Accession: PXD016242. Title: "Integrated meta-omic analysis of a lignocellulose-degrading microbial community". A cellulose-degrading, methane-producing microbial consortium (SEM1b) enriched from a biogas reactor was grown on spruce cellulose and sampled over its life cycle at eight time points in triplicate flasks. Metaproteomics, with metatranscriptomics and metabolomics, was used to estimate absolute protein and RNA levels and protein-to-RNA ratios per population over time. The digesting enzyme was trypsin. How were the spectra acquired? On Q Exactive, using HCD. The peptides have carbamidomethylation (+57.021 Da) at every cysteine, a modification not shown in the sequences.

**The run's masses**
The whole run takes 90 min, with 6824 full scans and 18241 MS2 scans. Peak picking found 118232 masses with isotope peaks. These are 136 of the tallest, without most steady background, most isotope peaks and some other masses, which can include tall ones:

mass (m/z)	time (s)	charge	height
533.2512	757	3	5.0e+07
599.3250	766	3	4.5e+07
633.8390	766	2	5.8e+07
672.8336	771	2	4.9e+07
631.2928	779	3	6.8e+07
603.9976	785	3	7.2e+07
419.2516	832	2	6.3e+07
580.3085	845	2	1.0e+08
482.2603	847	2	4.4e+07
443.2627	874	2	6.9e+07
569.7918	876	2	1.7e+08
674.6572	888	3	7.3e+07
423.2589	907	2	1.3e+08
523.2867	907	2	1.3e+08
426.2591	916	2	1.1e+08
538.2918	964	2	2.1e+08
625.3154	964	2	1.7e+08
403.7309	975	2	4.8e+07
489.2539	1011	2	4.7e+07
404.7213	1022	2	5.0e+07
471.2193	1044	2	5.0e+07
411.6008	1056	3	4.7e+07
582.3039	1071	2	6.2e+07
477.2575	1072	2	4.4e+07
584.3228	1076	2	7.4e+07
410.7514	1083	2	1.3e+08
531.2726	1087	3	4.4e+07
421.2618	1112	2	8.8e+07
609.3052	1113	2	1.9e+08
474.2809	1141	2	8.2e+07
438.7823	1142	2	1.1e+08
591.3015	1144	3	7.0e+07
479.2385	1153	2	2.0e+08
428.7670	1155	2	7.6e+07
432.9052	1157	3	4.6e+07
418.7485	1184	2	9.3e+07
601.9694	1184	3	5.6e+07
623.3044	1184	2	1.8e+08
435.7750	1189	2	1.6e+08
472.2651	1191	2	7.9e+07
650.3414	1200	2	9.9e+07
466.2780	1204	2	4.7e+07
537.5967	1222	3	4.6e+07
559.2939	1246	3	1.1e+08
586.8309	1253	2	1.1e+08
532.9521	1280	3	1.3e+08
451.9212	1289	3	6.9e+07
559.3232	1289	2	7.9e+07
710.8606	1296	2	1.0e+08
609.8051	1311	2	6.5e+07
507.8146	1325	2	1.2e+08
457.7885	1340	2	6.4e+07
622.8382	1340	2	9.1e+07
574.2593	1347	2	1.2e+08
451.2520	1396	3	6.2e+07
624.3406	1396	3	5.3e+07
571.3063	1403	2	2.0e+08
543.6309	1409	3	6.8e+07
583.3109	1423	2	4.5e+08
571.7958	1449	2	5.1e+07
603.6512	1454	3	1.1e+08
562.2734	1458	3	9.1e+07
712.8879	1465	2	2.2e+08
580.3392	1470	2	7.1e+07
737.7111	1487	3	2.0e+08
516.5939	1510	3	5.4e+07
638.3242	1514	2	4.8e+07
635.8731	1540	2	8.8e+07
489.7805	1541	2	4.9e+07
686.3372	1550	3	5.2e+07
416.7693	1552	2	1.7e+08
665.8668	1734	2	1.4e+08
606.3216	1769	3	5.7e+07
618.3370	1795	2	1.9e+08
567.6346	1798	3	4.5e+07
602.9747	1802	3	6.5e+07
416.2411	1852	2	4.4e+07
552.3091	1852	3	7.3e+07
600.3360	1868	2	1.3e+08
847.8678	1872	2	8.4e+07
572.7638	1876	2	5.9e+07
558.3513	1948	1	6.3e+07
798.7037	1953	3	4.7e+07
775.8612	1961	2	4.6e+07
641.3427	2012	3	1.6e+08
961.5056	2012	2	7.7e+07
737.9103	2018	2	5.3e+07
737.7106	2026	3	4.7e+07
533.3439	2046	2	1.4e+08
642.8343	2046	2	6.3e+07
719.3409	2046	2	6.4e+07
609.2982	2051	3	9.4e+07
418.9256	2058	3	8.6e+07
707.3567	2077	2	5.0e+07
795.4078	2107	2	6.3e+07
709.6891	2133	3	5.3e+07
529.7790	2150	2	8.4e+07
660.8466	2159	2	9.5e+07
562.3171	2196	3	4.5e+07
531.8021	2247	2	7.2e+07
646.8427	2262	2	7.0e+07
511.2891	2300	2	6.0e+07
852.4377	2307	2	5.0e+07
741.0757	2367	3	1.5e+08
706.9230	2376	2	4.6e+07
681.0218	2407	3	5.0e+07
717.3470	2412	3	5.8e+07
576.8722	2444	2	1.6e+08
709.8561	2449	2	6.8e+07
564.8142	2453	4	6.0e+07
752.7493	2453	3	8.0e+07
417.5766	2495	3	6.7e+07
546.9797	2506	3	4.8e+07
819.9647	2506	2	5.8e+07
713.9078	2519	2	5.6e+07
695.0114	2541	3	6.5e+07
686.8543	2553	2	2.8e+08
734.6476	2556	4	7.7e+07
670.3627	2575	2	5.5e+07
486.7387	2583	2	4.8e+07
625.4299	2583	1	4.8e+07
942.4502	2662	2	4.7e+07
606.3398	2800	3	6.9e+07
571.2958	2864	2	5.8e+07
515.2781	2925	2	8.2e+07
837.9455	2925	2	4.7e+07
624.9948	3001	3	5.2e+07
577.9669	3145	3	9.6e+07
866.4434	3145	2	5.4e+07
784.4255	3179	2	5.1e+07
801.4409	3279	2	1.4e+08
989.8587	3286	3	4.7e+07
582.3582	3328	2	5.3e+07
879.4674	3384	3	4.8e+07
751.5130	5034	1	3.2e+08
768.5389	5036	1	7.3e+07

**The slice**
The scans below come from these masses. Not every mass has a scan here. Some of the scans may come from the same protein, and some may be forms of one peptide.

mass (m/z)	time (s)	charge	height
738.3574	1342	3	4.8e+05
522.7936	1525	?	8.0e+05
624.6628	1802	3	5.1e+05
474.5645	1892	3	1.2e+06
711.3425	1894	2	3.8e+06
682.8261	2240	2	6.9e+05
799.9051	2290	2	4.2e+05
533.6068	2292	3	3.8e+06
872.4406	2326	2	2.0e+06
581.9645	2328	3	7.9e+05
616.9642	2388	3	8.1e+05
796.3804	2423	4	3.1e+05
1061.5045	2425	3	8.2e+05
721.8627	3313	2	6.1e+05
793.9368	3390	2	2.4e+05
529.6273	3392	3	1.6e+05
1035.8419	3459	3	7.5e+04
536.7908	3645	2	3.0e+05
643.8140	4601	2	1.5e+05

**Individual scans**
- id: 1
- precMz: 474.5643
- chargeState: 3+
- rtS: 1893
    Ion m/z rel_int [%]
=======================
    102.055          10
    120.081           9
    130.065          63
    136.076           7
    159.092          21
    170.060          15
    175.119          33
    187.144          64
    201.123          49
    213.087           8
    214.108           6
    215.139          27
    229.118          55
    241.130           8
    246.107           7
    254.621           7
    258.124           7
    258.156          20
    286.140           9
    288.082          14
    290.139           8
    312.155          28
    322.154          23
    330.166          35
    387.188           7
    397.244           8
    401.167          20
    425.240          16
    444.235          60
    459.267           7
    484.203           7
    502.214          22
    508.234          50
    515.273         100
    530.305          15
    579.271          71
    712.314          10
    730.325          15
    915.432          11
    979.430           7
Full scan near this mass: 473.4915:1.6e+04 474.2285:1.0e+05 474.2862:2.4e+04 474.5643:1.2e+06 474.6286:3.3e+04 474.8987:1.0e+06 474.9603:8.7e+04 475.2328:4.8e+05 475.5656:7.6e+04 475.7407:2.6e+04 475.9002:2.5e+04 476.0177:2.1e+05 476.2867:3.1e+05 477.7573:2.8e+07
Call: VETIGDDIAWM(+15.99)R - high
Fragment matches:
- y1, 175.119
- y2, 322.154
- y3, 508.234
- y3++, 254.621
- y4, 579.271
- y4++, 290.139
- y8, 979.430
- b2, 229.118
- b3, 330.166
- b7, 730.325
- y2-CH4SO, 258.156
- y3-CH4SO, 444.235
- y3-NH3++, 246.107
- y4-CH4SO, 515.273
- y8-CH4SO, 915.432
- b3-H2O, 312.155
- b4-H2O, 425.240
- b7-H2O, 712.314
- a2, 201.123
- int. TI-CO, 187.144
- int. TI, 215.139
- int. AW, 258.124
- int. IGD, 286.140
- int. GDD, 288.082
- int. TIGD, 387.188
- int. IGDD, 401.167
- immonium E, 102.055
- immonium W, 159.092

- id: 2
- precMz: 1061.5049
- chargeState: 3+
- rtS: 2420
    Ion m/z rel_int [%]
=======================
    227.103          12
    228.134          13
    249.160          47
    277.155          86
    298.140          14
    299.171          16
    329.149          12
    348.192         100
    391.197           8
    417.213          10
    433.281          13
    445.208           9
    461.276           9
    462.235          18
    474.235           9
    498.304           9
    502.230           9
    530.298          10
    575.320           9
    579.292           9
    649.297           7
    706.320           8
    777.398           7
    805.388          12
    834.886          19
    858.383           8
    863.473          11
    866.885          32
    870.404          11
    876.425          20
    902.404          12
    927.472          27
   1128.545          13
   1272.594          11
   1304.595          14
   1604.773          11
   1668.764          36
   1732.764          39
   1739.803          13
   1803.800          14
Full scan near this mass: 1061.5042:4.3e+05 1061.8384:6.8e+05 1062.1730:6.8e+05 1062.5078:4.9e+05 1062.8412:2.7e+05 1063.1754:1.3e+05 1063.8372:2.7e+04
Call: LYAINPEAGFFGVAPGTSM(+15.99)DSNPNAM(+15.99)HTIK - fairly high
Fragment matches:
- y4, 498.304
- y8, 927.472
- y10, 1128.545
- y16, 1732.764
- y16++, 866.885
- y17, 1803.800
- y17++, 902.404
- y25++, 1304.595
- b2, 277.155
- b3, 348.192
- b4, 461.276
- b5, 575.320
- y8-CH4SO, 863.473
- y16-CH4SO, 1668.764
- y16-CH4SO++, 834.886
- y17-CH4SO, 1739.803
- y17-CH4SO++, 870.404
- y25-CH4SO++, 1272.594
- a2, 249.160
- a4, 433.281
- int. PE, 227.103
- int. IN, 228.134
- int. PEA, 298.140
- int. AIN, 299.171
- int. YAIN, 462.235
- int. PEAGF, 502.230
- int. PEAGFF, 649.297

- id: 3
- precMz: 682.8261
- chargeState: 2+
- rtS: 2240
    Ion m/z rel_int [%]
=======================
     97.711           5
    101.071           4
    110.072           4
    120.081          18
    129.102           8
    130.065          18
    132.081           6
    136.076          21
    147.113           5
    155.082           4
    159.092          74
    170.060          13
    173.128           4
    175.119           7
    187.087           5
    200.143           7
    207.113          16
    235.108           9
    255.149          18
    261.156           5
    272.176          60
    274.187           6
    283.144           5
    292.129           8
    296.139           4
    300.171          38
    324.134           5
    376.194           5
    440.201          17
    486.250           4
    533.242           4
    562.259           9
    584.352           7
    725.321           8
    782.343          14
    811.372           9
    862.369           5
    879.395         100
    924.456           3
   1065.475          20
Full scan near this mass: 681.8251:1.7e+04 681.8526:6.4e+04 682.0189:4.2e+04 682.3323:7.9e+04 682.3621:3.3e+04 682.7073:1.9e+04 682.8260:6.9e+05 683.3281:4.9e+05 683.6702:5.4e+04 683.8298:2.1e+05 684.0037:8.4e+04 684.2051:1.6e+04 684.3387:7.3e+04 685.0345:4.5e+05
Call: WLWPGYGENSR - high
Fragment matches:
- y1, 175.119
- y3, 376.194
- y5, 562.259
- y6, 725.321
- y7, 782.343
- y8, 879.395
- y8++, 440.201
- y9, 1065.475
- y9++, 533.242
- b2, 300.171
- b3, 486.250
- y8-NH3, 862.369
- a2, 272.176
- int. PG, 155.082
- immonium Y, 136.076
- immonium W, 159.092

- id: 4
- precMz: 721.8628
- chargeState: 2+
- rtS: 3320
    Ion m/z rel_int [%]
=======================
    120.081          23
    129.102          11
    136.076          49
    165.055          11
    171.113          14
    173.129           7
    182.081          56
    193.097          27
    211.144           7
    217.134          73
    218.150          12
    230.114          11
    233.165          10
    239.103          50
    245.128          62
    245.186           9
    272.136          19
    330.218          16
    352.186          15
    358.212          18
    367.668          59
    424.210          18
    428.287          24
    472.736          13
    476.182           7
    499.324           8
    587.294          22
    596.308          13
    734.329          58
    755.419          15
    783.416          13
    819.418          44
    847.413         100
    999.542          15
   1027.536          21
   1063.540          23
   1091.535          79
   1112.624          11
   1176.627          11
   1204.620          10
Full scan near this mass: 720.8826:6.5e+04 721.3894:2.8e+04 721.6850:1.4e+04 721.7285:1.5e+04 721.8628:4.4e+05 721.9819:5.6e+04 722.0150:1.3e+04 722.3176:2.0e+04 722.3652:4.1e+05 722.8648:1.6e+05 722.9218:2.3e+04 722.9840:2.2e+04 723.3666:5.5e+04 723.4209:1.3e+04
Call: RDPFAM(+15.99)LPFIGY - high
Fragment matches:
- y1, 182.081
- y2, 239.103
- y3, 352.186
- y5, 596.308
- b2, 272.136
- b5, 587.294
- b6, 734.329
- b6++, 367.668
- b7, 847.413
- b7++, 424.210
- b8++, 472.736
- b9, 1091.535
- b10, 1204.620
- b7-CH4SO, 783.416
- b9-CH4SO, 1027.536
- a7, 819.418
- a9, 1063.540
- a10, 1176.627
- int. IG, 171.113
- int. LP, 211.144
- int. PF-CO, 217.134
- int. PF, 245.128
- int. LPF, 358.212
- immonium F, 120.081
- immonium Y, 136.076

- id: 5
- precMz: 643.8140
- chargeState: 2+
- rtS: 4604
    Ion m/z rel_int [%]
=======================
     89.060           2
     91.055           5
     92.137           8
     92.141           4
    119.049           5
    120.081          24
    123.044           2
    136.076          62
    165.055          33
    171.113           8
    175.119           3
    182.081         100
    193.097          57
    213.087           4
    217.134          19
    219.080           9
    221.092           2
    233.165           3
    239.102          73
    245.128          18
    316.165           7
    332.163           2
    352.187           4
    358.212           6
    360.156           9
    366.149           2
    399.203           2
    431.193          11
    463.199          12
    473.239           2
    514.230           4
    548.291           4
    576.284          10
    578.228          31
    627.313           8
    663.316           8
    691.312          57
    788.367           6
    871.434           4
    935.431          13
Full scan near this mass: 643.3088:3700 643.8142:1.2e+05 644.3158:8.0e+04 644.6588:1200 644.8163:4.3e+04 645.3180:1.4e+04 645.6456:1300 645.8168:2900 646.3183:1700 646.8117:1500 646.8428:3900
Against scan 4, this peptide measures about 156.10 Da lighter. The peaks in common include that scan's y1, y2 and y3. Moved by the same mass: scan 4's b5 to 431.193 (b4 here), b6 to 578.228 (b5 here), b7 to 691.312 (b6 here), b9 to 935.431 (b8 here).
Call: DPFAM(+15.99)LPFIGY - high
Fragment matches:
- y1, 182.081
- y2, 239.102
- y3, 352.187
- b2, 213.087
- b3, 360.156
- b4, 431.193
- b5, 578.228
- b6, 691.312
- b7, 788.367
- b8, 935.431
- y2-H2O, 221.092
- b5-CH4SO, 514.230
- b6-CH4SO, 627.313
- b8-CH4SO, 871.434
- a3, 332.163
- a6, 663.316
- int. IG, 171.113
- int. PF-CO, 217.134
- int. AM(+15.99), 219.080
- int. PF, 245.128
- int. PFA, 316.165
- int. LPF, 358.212
- int. FAM(+15.99), 366.149
- int. PFAM(+15.99), 463.199
- int. PFAM(+15.99)L, 576.284
- immonium F, 120.081
- immonium Y, 136.076

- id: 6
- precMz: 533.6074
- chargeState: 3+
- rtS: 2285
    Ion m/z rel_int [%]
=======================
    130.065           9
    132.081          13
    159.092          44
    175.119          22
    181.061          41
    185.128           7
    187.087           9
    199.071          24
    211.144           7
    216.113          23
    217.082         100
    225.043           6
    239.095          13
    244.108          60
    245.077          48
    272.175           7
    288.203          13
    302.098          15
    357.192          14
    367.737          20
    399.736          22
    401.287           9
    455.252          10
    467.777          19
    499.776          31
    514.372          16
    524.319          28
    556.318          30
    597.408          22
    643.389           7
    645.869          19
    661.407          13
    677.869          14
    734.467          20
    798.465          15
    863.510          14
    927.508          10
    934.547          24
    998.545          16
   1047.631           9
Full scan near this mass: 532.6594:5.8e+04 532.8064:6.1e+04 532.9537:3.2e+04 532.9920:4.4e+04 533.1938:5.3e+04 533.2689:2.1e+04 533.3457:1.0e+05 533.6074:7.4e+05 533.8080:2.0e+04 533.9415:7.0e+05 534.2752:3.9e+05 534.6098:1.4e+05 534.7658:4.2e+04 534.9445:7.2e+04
Call: DEGWLAEHM(+15.99)LILR - high
Fragment matches:
- y1, 175.119
- y2, 288.203
- y3, 401.287
- y4, 514.372
- y5, 661.407
- y6, 798.465
- y6++, 399.736
- y7, 927.508
- y8, 998.545
- y8++, 499.776
- y9++, 556.318
- y11++, 677.869
- b2, 245.077
- b3, 302.098
- y5-CH4SO, 597.408
- y6-CH4SO, 734.467
- y6-CH4SO++, 367.737
- y7-CH4SO, 863.510
- y7-H2O++, 455.252
- y8-CH4SO, 934.547
- y8-CH4SO++, 467.777
- y9-CH4SO, 1047.631
- y9-CH4SO++, 524.319
- y11-CH4SO++, 645.869
- a2, 217.082
- int. LA, 185.128
- int. GW-CO, 216.113
- int. GW, 244.108
- int. GWL, 357.192
- immonium W, 159.092

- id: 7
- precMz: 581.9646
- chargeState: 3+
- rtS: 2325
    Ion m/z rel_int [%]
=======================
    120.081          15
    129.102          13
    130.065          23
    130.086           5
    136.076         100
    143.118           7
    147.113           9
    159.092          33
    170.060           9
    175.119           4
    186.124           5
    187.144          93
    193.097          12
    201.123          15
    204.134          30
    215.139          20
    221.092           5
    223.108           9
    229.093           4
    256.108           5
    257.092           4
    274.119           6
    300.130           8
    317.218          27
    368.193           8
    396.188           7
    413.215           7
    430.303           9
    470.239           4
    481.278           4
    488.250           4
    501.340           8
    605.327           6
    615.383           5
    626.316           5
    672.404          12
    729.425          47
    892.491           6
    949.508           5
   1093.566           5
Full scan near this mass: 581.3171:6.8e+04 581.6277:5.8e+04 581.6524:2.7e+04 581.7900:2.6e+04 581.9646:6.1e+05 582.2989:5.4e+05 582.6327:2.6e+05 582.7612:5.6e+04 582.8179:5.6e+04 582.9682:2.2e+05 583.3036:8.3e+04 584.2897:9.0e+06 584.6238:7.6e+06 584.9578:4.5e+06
Call: TIWSYGSGYGGNALLGK - high
Fragment matches:
- y1, 147.113
- y2, 204.134
- y3, 317.218
- y4, 430.303
- y5, 501.340
- y6, 615.383
- y7, 672.404
- y8, 729.425
- y9, 892.491
- y10, 949.508
- y12, 1093.566
- b2, 215.139
- b4, 488.250
- y1-H2O, 129.102
- y1-NH3, 130.086
- y2-H2O, 186.124
- b4-H2O, 470.239
- a2, 187.144
- int. YG-CO, 193.097
- int. YG, 221.092
- int. GGN, 229.093
- int. WS-H2O, 256.108
- int. WS, 274.119
- int. GGNA, 300.130
- immonium Y, 136.076
- immonium W, 159.092

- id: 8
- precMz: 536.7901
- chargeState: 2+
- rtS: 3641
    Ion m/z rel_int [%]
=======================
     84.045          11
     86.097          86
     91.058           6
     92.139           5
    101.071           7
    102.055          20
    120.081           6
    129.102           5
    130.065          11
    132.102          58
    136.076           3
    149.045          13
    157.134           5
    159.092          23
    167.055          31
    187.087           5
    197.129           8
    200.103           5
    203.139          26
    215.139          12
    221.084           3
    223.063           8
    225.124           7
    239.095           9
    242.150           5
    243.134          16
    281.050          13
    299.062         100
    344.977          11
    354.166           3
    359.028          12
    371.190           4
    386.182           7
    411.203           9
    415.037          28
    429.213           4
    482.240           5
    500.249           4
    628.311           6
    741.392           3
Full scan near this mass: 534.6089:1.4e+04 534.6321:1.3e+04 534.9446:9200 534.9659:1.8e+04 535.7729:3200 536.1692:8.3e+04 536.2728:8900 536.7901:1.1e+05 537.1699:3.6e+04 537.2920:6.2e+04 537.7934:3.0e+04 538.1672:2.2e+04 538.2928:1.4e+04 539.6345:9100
Call: ELWAQLEAL - high
Fragment matches:
- y1, 132.102
- y2, 203.139
- b2, 243.134
- b3, 429.213
- b4, 500.249
- b5, 628.311
- b6, 741.392
- b2-H2O, 225.124
- b3-H2O, 411.203
- b4-H2O, 482.240
- a1, 102.055
- a2, 215.139
- int. AQ, 200.103
- int. QL, 242.150
- int. QLE, 371.190
- int. WAQ, 386.182
- immonium E-H2O, 84.045
- immonium L/I, 86.097
- immonium Q, 101.071
- immonium W, 159.092

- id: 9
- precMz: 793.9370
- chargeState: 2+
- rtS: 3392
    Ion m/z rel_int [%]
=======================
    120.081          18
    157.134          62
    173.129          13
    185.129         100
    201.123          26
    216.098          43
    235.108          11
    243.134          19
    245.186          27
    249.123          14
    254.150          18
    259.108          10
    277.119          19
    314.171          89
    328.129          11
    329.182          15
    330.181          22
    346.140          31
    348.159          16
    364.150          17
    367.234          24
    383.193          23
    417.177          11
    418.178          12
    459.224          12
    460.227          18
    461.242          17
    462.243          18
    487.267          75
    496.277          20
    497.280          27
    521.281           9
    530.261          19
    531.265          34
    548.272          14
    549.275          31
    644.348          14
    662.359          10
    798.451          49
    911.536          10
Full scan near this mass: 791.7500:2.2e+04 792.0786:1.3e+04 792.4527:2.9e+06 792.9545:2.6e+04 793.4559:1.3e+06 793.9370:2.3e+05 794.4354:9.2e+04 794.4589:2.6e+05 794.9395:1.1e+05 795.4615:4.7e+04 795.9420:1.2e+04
Call: TNLAM(+31.99)LIPTIPGWK - low
Fragment matches:
- y4, 487.267
- y7, 798.451
- y8, 911.536
- b2, 216.098
- b3, 329.182
- b4-NH3, 383.193
- int. LAM(+31.99), 348.159
- int. LAM(+31.99)L, 461.242

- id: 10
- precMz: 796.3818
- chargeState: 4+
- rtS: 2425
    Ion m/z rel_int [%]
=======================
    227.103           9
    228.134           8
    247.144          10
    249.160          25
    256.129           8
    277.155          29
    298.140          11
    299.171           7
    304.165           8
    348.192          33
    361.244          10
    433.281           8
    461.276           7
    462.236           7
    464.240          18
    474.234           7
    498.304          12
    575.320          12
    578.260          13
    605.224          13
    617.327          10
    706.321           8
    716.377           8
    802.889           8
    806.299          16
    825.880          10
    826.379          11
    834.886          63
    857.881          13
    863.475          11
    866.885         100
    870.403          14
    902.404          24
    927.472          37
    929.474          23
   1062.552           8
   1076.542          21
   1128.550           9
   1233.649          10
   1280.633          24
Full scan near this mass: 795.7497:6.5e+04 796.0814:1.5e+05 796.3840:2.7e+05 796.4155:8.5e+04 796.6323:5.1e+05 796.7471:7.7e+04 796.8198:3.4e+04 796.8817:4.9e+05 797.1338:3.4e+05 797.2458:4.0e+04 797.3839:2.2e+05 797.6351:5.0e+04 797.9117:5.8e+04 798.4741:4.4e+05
The same neutral mass as scan 2, in a different charge state and at about the same time. Shared peaks include that scan's b3, b4, b5, y4, y8, y10, y16++ and y17++.
Call: LYAINPEAGFFGVAPGTSM(+15.99)DSNPNAM(+15.99)HTIK - fairly high
Fragment matches:
- y3, 361.244
- y4, 498.304
- y6, 716.377
- y8, 927.472
- y8++, 464.240
- y10, 1128.550
- y16++, 866.885
- y16+++, 578.260
- y17++, 902.404
- b2, 277.155
- b3, 348.192
- b4, 461.276
- b5, 575.320
- b9, 929.474
- b10, 1076.542
- b12, 1280.633
- y8-CH4SO, 863.475
- y16-CH4SO++, 834.886
- y16-H2O++, 857.881
- y17-CH4SO++, 870.403
- a2, 249.160
- a4, 433.281
- int. PE, 227.103
- int. IN, 228.134
- int. PGT, 256.129
- int. PEA, 298.140
- int. AIN, 299.171
- int. FGV, 304.165
- int. YAIN, 462.236
- int. PGTSM(+15.99)D, 605.224

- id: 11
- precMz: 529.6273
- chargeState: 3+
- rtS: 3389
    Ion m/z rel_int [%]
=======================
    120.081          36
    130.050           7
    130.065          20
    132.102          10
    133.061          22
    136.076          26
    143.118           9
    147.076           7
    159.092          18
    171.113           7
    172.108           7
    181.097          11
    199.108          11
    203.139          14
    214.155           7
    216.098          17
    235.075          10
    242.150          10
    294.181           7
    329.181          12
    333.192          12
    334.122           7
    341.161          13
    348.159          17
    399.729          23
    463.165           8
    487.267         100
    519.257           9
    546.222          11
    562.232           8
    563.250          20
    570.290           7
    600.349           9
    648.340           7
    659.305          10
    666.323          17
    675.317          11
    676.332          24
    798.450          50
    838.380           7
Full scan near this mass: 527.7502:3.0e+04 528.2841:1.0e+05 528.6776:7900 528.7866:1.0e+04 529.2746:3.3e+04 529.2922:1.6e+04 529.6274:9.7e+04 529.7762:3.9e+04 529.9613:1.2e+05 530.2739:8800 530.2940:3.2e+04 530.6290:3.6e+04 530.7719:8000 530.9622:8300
Call: TNLAM(+31.99)LIPTIPGWK - fairly high
Fragment matches:
- y2, 333.192
- y4, 487.267
- y5, 600.349
- y7, 798.450
- y7++, 399.729
- b2, 216.098
- b3, 329.181
- b5, 563.250
- b6, 676.332
- b5-NH3, 546.222
- b6-NH3, 659.305
- a6, 648.340
- int. PT-CO, 171.113
- int. PT-H2O, 181.097
- int. PT, 199.108
- int. AM(+31.99), 235.075
- int. PGW, 341.161
- int. LAM(+31.99), 348.159
- immonium W, 159.092

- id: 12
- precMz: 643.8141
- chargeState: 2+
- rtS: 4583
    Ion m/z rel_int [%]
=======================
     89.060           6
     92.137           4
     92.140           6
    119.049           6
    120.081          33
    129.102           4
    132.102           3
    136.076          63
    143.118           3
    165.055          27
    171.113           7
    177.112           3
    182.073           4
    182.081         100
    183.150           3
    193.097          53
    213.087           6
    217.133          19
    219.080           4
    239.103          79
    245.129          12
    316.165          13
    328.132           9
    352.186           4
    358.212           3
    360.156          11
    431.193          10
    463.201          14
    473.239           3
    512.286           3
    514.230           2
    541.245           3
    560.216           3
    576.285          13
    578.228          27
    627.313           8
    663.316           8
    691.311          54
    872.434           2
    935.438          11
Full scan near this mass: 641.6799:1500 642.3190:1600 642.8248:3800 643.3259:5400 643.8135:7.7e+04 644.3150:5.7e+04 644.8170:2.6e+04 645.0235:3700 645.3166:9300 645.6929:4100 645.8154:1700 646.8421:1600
Same precursor as scan 5 and at about the same time. Shared peaks include that scan's b3, b4, b5, b6, b8, y1, y2 and y3.
Call: DPFAM(+15.99)LPFIGY - high
Fragment matches:
- y1, 182.081
- y2, 239.103
- y3, 352.186
- b2, 213.087
- b3, 360.156
- b4, 431.193
- b5, 578.228
- b6, 691.311
- b8, 935.438
- b5-CH4SO, 514.230
- b5-H2O, 560.216
- b6-CH4SO, 627.313
- a6, 663.316
- int. IG-CO, 143.118
- int. IG, 171.113
- int. PF-CO, 217.133
- int. AM(+15.99), 219.080
- int. PF, 245.129
- int. PFA, 316.165
- int. LPF, 358.212
- int. PFAM(+15.99), 463.201
- int. PFAM(+15.99)L, 576.285
- immonium F, 120.081
- immonium Y, 136.076

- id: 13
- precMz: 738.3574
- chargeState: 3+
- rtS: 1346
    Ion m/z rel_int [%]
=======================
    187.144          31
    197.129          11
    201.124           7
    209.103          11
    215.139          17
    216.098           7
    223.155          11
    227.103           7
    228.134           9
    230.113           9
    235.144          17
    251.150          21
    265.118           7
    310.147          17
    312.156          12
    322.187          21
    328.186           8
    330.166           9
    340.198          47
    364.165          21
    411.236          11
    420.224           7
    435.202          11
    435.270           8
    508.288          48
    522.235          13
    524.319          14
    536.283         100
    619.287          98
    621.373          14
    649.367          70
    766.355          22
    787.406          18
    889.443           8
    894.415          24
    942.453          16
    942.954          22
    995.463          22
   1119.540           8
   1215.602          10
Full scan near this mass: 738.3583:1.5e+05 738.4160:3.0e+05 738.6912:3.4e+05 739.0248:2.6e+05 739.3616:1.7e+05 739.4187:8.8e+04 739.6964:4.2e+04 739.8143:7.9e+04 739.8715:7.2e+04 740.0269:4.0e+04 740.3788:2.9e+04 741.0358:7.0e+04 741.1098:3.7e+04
Call: ITDPEGNKTYVTGAFPSACGK - high
Fragment matches:
- y3, 364.165
- y4, 435.202
- y5, 522.235
- y6, 619.287
- y6++, 310.147
- y7, 766.355
- y9, 894.415
- y10, 995.463
- y18++, 942.453
- b2, 215.139
- b3, 330.166
- b10, 1119.540
- b2-H2O, 197.129
- b3-H2O, 312.156
- a2, 187.144
- int. TGA, 230.113
- y18++ isotope, 942.954

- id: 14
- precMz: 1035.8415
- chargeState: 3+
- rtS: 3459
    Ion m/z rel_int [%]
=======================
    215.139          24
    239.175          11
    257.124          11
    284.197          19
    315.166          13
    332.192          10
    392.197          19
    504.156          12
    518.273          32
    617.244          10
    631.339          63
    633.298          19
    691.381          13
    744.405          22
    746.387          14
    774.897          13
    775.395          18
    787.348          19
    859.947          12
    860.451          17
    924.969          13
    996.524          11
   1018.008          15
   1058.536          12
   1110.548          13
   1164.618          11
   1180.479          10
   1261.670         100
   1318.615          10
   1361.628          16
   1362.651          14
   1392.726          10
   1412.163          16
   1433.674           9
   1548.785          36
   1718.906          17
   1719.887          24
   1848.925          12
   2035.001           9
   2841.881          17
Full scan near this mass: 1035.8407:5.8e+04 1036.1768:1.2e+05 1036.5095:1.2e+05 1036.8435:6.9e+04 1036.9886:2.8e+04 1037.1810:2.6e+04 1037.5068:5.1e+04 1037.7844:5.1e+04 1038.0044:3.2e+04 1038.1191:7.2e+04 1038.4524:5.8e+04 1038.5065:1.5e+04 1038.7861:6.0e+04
Call: VALTDDGDVWWEGIGTEPPAHLIDWQGK - fairly high
Fragment matches:
- y3, 332.192
- y4, 518.273
- y5, 633.298
- y6, 746.387
- y8, 996.524
- y10, 1164.618
- y11, 1261.670
- y11++, 631.339
- y14, 1548.785
- y14++, 774.897
- y16++, 859.947
- y19++, 1110.548
- b3, 284.197
- b8, 787.348
- y3-NH3, 315.166
- int. LT, 215.139
- y14++ isotope, 775.395
- y16++ isotope, 860.451

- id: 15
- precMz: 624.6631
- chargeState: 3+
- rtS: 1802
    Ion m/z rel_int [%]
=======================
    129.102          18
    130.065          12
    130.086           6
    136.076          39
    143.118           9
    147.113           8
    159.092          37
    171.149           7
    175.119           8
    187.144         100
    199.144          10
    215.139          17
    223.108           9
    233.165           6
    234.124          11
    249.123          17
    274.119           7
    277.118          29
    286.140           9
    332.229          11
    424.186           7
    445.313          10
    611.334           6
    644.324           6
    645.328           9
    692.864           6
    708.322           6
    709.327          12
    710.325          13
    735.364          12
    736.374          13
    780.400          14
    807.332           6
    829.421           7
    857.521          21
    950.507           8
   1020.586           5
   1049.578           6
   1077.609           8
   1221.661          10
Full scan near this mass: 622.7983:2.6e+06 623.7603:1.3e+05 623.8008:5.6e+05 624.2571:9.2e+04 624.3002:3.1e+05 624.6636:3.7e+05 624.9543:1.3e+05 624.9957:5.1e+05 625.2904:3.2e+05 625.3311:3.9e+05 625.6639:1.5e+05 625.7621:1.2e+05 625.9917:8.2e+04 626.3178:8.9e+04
Compared with scan 7, the neutral mass is about 128.10 Da heavier. The peaks in common include that scan's b2 and y1. Moved by the same mass: that scan's y2 to 332.229 (y3 here), y3 to 445.313 (y4 here), y8 to 857.521 (y9 here), y9 to 1020.586 (y10 here), y10 to 1077.609 (y11 here).
Call: TIWSYGSGYGGNALLGKK - high
Fragment matches:
- y1, 147.113
- y3, 332.229
- y4, 445.313
- y9, 857.521
- y10, 1020.586
- y11, 1077.609
- y13, 1221.661
- y13++, 611.334
- y14++, 692.864
- y15++, 736.374
- y16++, 829.421
- b2, 215.139
- y1-H2O, 129.102
- y1-NH3, 130.086
- a2, 187.144
- int. WS, 274.119
- immonium Y, 136.076
- immonium W, 159.092

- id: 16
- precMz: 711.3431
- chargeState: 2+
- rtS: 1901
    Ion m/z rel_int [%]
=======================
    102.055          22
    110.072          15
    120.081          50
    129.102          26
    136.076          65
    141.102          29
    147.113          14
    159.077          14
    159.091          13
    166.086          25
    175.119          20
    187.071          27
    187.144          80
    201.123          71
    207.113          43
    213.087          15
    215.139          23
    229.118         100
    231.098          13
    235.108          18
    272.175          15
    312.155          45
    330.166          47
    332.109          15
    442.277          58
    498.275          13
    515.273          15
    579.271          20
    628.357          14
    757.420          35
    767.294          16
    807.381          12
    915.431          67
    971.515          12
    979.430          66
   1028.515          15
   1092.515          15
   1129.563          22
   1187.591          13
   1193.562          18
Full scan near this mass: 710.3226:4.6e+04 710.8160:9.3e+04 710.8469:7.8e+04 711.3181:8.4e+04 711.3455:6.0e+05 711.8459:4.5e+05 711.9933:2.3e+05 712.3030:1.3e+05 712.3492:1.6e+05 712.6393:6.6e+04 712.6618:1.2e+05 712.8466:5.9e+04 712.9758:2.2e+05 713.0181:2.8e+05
Same neutral mass as scan 1, in a different charge state and at about the same time. Shared peaks include that scan's b2, b3, y1, y4 and y8.
Call: VETIGDDIAWM(+15.99)R - high
Fragment matches:
- y1, 175.119
- y4, 579.271
- y6, 807.381
- y8, 979.430
- y9, 1092.515
- y10, 1193.562
- b2, 229.118
- b3, 330.166
- y4-CH4SO, 515.273
- y5-CH4SO, 628.357
- y8-CH4SO, 915.431
- y9-CH4SO, 1028.515
- y10-CH4SO, 1129.563
- b3-H2O, 312.155
- a2, 201.123
- immonium E, 102.055
- immonium W, 159.091

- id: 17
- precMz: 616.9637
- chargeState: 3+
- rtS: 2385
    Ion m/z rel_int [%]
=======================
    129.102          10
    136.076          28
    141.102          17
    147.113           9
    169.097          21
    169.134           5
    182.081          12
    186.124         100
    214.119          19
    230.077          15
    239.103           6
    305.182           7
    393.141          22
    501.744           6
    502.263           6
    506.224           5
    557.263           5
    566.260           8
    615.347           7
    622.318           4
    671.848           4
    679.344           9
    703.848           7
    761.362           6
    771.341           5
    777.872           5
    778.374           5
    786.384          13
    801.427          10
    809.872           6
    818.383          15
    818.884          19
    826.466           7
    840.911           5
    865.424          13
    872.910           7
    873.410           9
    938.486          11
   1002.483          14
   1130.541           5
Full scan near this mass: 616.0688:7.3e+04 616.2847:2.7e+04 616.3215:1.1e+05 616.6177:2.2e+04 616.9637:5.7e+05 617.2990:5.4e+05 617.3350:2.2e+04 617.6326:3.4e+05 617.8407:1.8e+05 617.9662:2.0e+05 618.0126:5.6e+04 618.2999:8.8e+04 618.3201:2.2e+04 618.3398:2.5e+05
Call: NVNDYLQHWLNM(+15.99)GTK - high
Fragment matches:
- y1, 147.113
- y3, 305.182
- y5, 566.260
- y6, 679.344
- y7, 865.424
- y8, 1002.483
- y8++, 501.744
- y9, 1130.541
- y10++, 622.318
- y11++, 703.848
- y12++, 761.362
- y13++, 818.383
- b2, 214.119
- y1-H2O, 129.102
- y5-CH4SO, 502.263
- y6-CH4SO, 615.347
- y7-CH4SO, 801.427
- y8-CH4SO, 938.486
- y9-NH3++, 557.263
- y11-CH4SO++, 671.848
- y13-CH4SO++, 786.384
- y13-NH3++, 809.872
- a2, 186.124
- int. ND, 230.077
- int. NDY, 393.141
- int. NDYL, 506.224
- immonium Y, 136.076
- y13++ isotope, 818.884

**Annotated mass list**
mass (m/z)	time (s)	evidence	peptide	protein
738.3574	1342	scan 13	ITDPEGNKTYVTGAFPSACGK	pckG
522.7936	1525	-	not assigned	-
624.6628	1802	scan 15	TIWSYGSGYGGNALLGKK	pckG
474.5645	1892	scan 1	VETIGDDIAWM(+15.99)R	pckG
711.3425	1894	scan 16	VETIGDDIAWM(+15.99)R	pckG
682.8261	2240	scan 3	WLWPGYGENSR	pckG
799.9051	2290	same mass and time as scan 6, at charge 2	DEGWLAEHM(+15.99)LILR	pckG
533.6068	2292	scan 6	DEGWLAEHM(+15.99)LILR	pckG
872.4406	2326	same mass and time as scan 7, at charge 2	TIWSYGSGYGGNALLGK	pckG
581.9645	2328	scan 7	TIWSYGSGYGGNALLGK	pckG
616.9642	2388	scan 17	NVNDYLQHWLNM(+15.99)GTK	pckG
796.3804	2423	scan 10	LYAINPEAGFFGVAPGTSM(+15.99)DSNPNAM(+15.99)HTIK	pckG
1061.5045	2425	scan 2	LYAINPEAGFFGVAPGTSM(+15.99)DSNPNAM(+15.99)HTIK	pckG
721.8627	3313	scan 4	RDPFAM(+15.99)LPFIGY	pckG
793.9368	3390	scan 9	TNLAM(+31.99)LIPTIPGWK (only a guess)	pckG, if the peptide is right
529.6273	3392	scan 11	TNLAM(+31.99)LIPTIPGWK	pckG
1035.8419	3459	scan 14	VALTDDGDVWWEGIGTEPPAHLIDWQGK	pckG
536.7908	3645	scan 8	ELWAQLEAL	pckG
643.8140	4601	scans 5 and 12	DPFAM(+15.99)LPFIGY	pckG

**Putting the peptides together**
- Scans 1, 2, 3, 4, 5, 6, 7, 8, 10, 11, 12, 13, 14, 15, 16 and 17: 13 peptides of Phosphoenolpyruvate carboxykinase [GTP] (pckG, A3DJE3, Acetivibrio thermocellus). These scans cover residues 207-224, 237-296, 303-332, 340-367, 456-482, 505-515 and 588-596 of its 605 residues. Scan 9 may belong here too.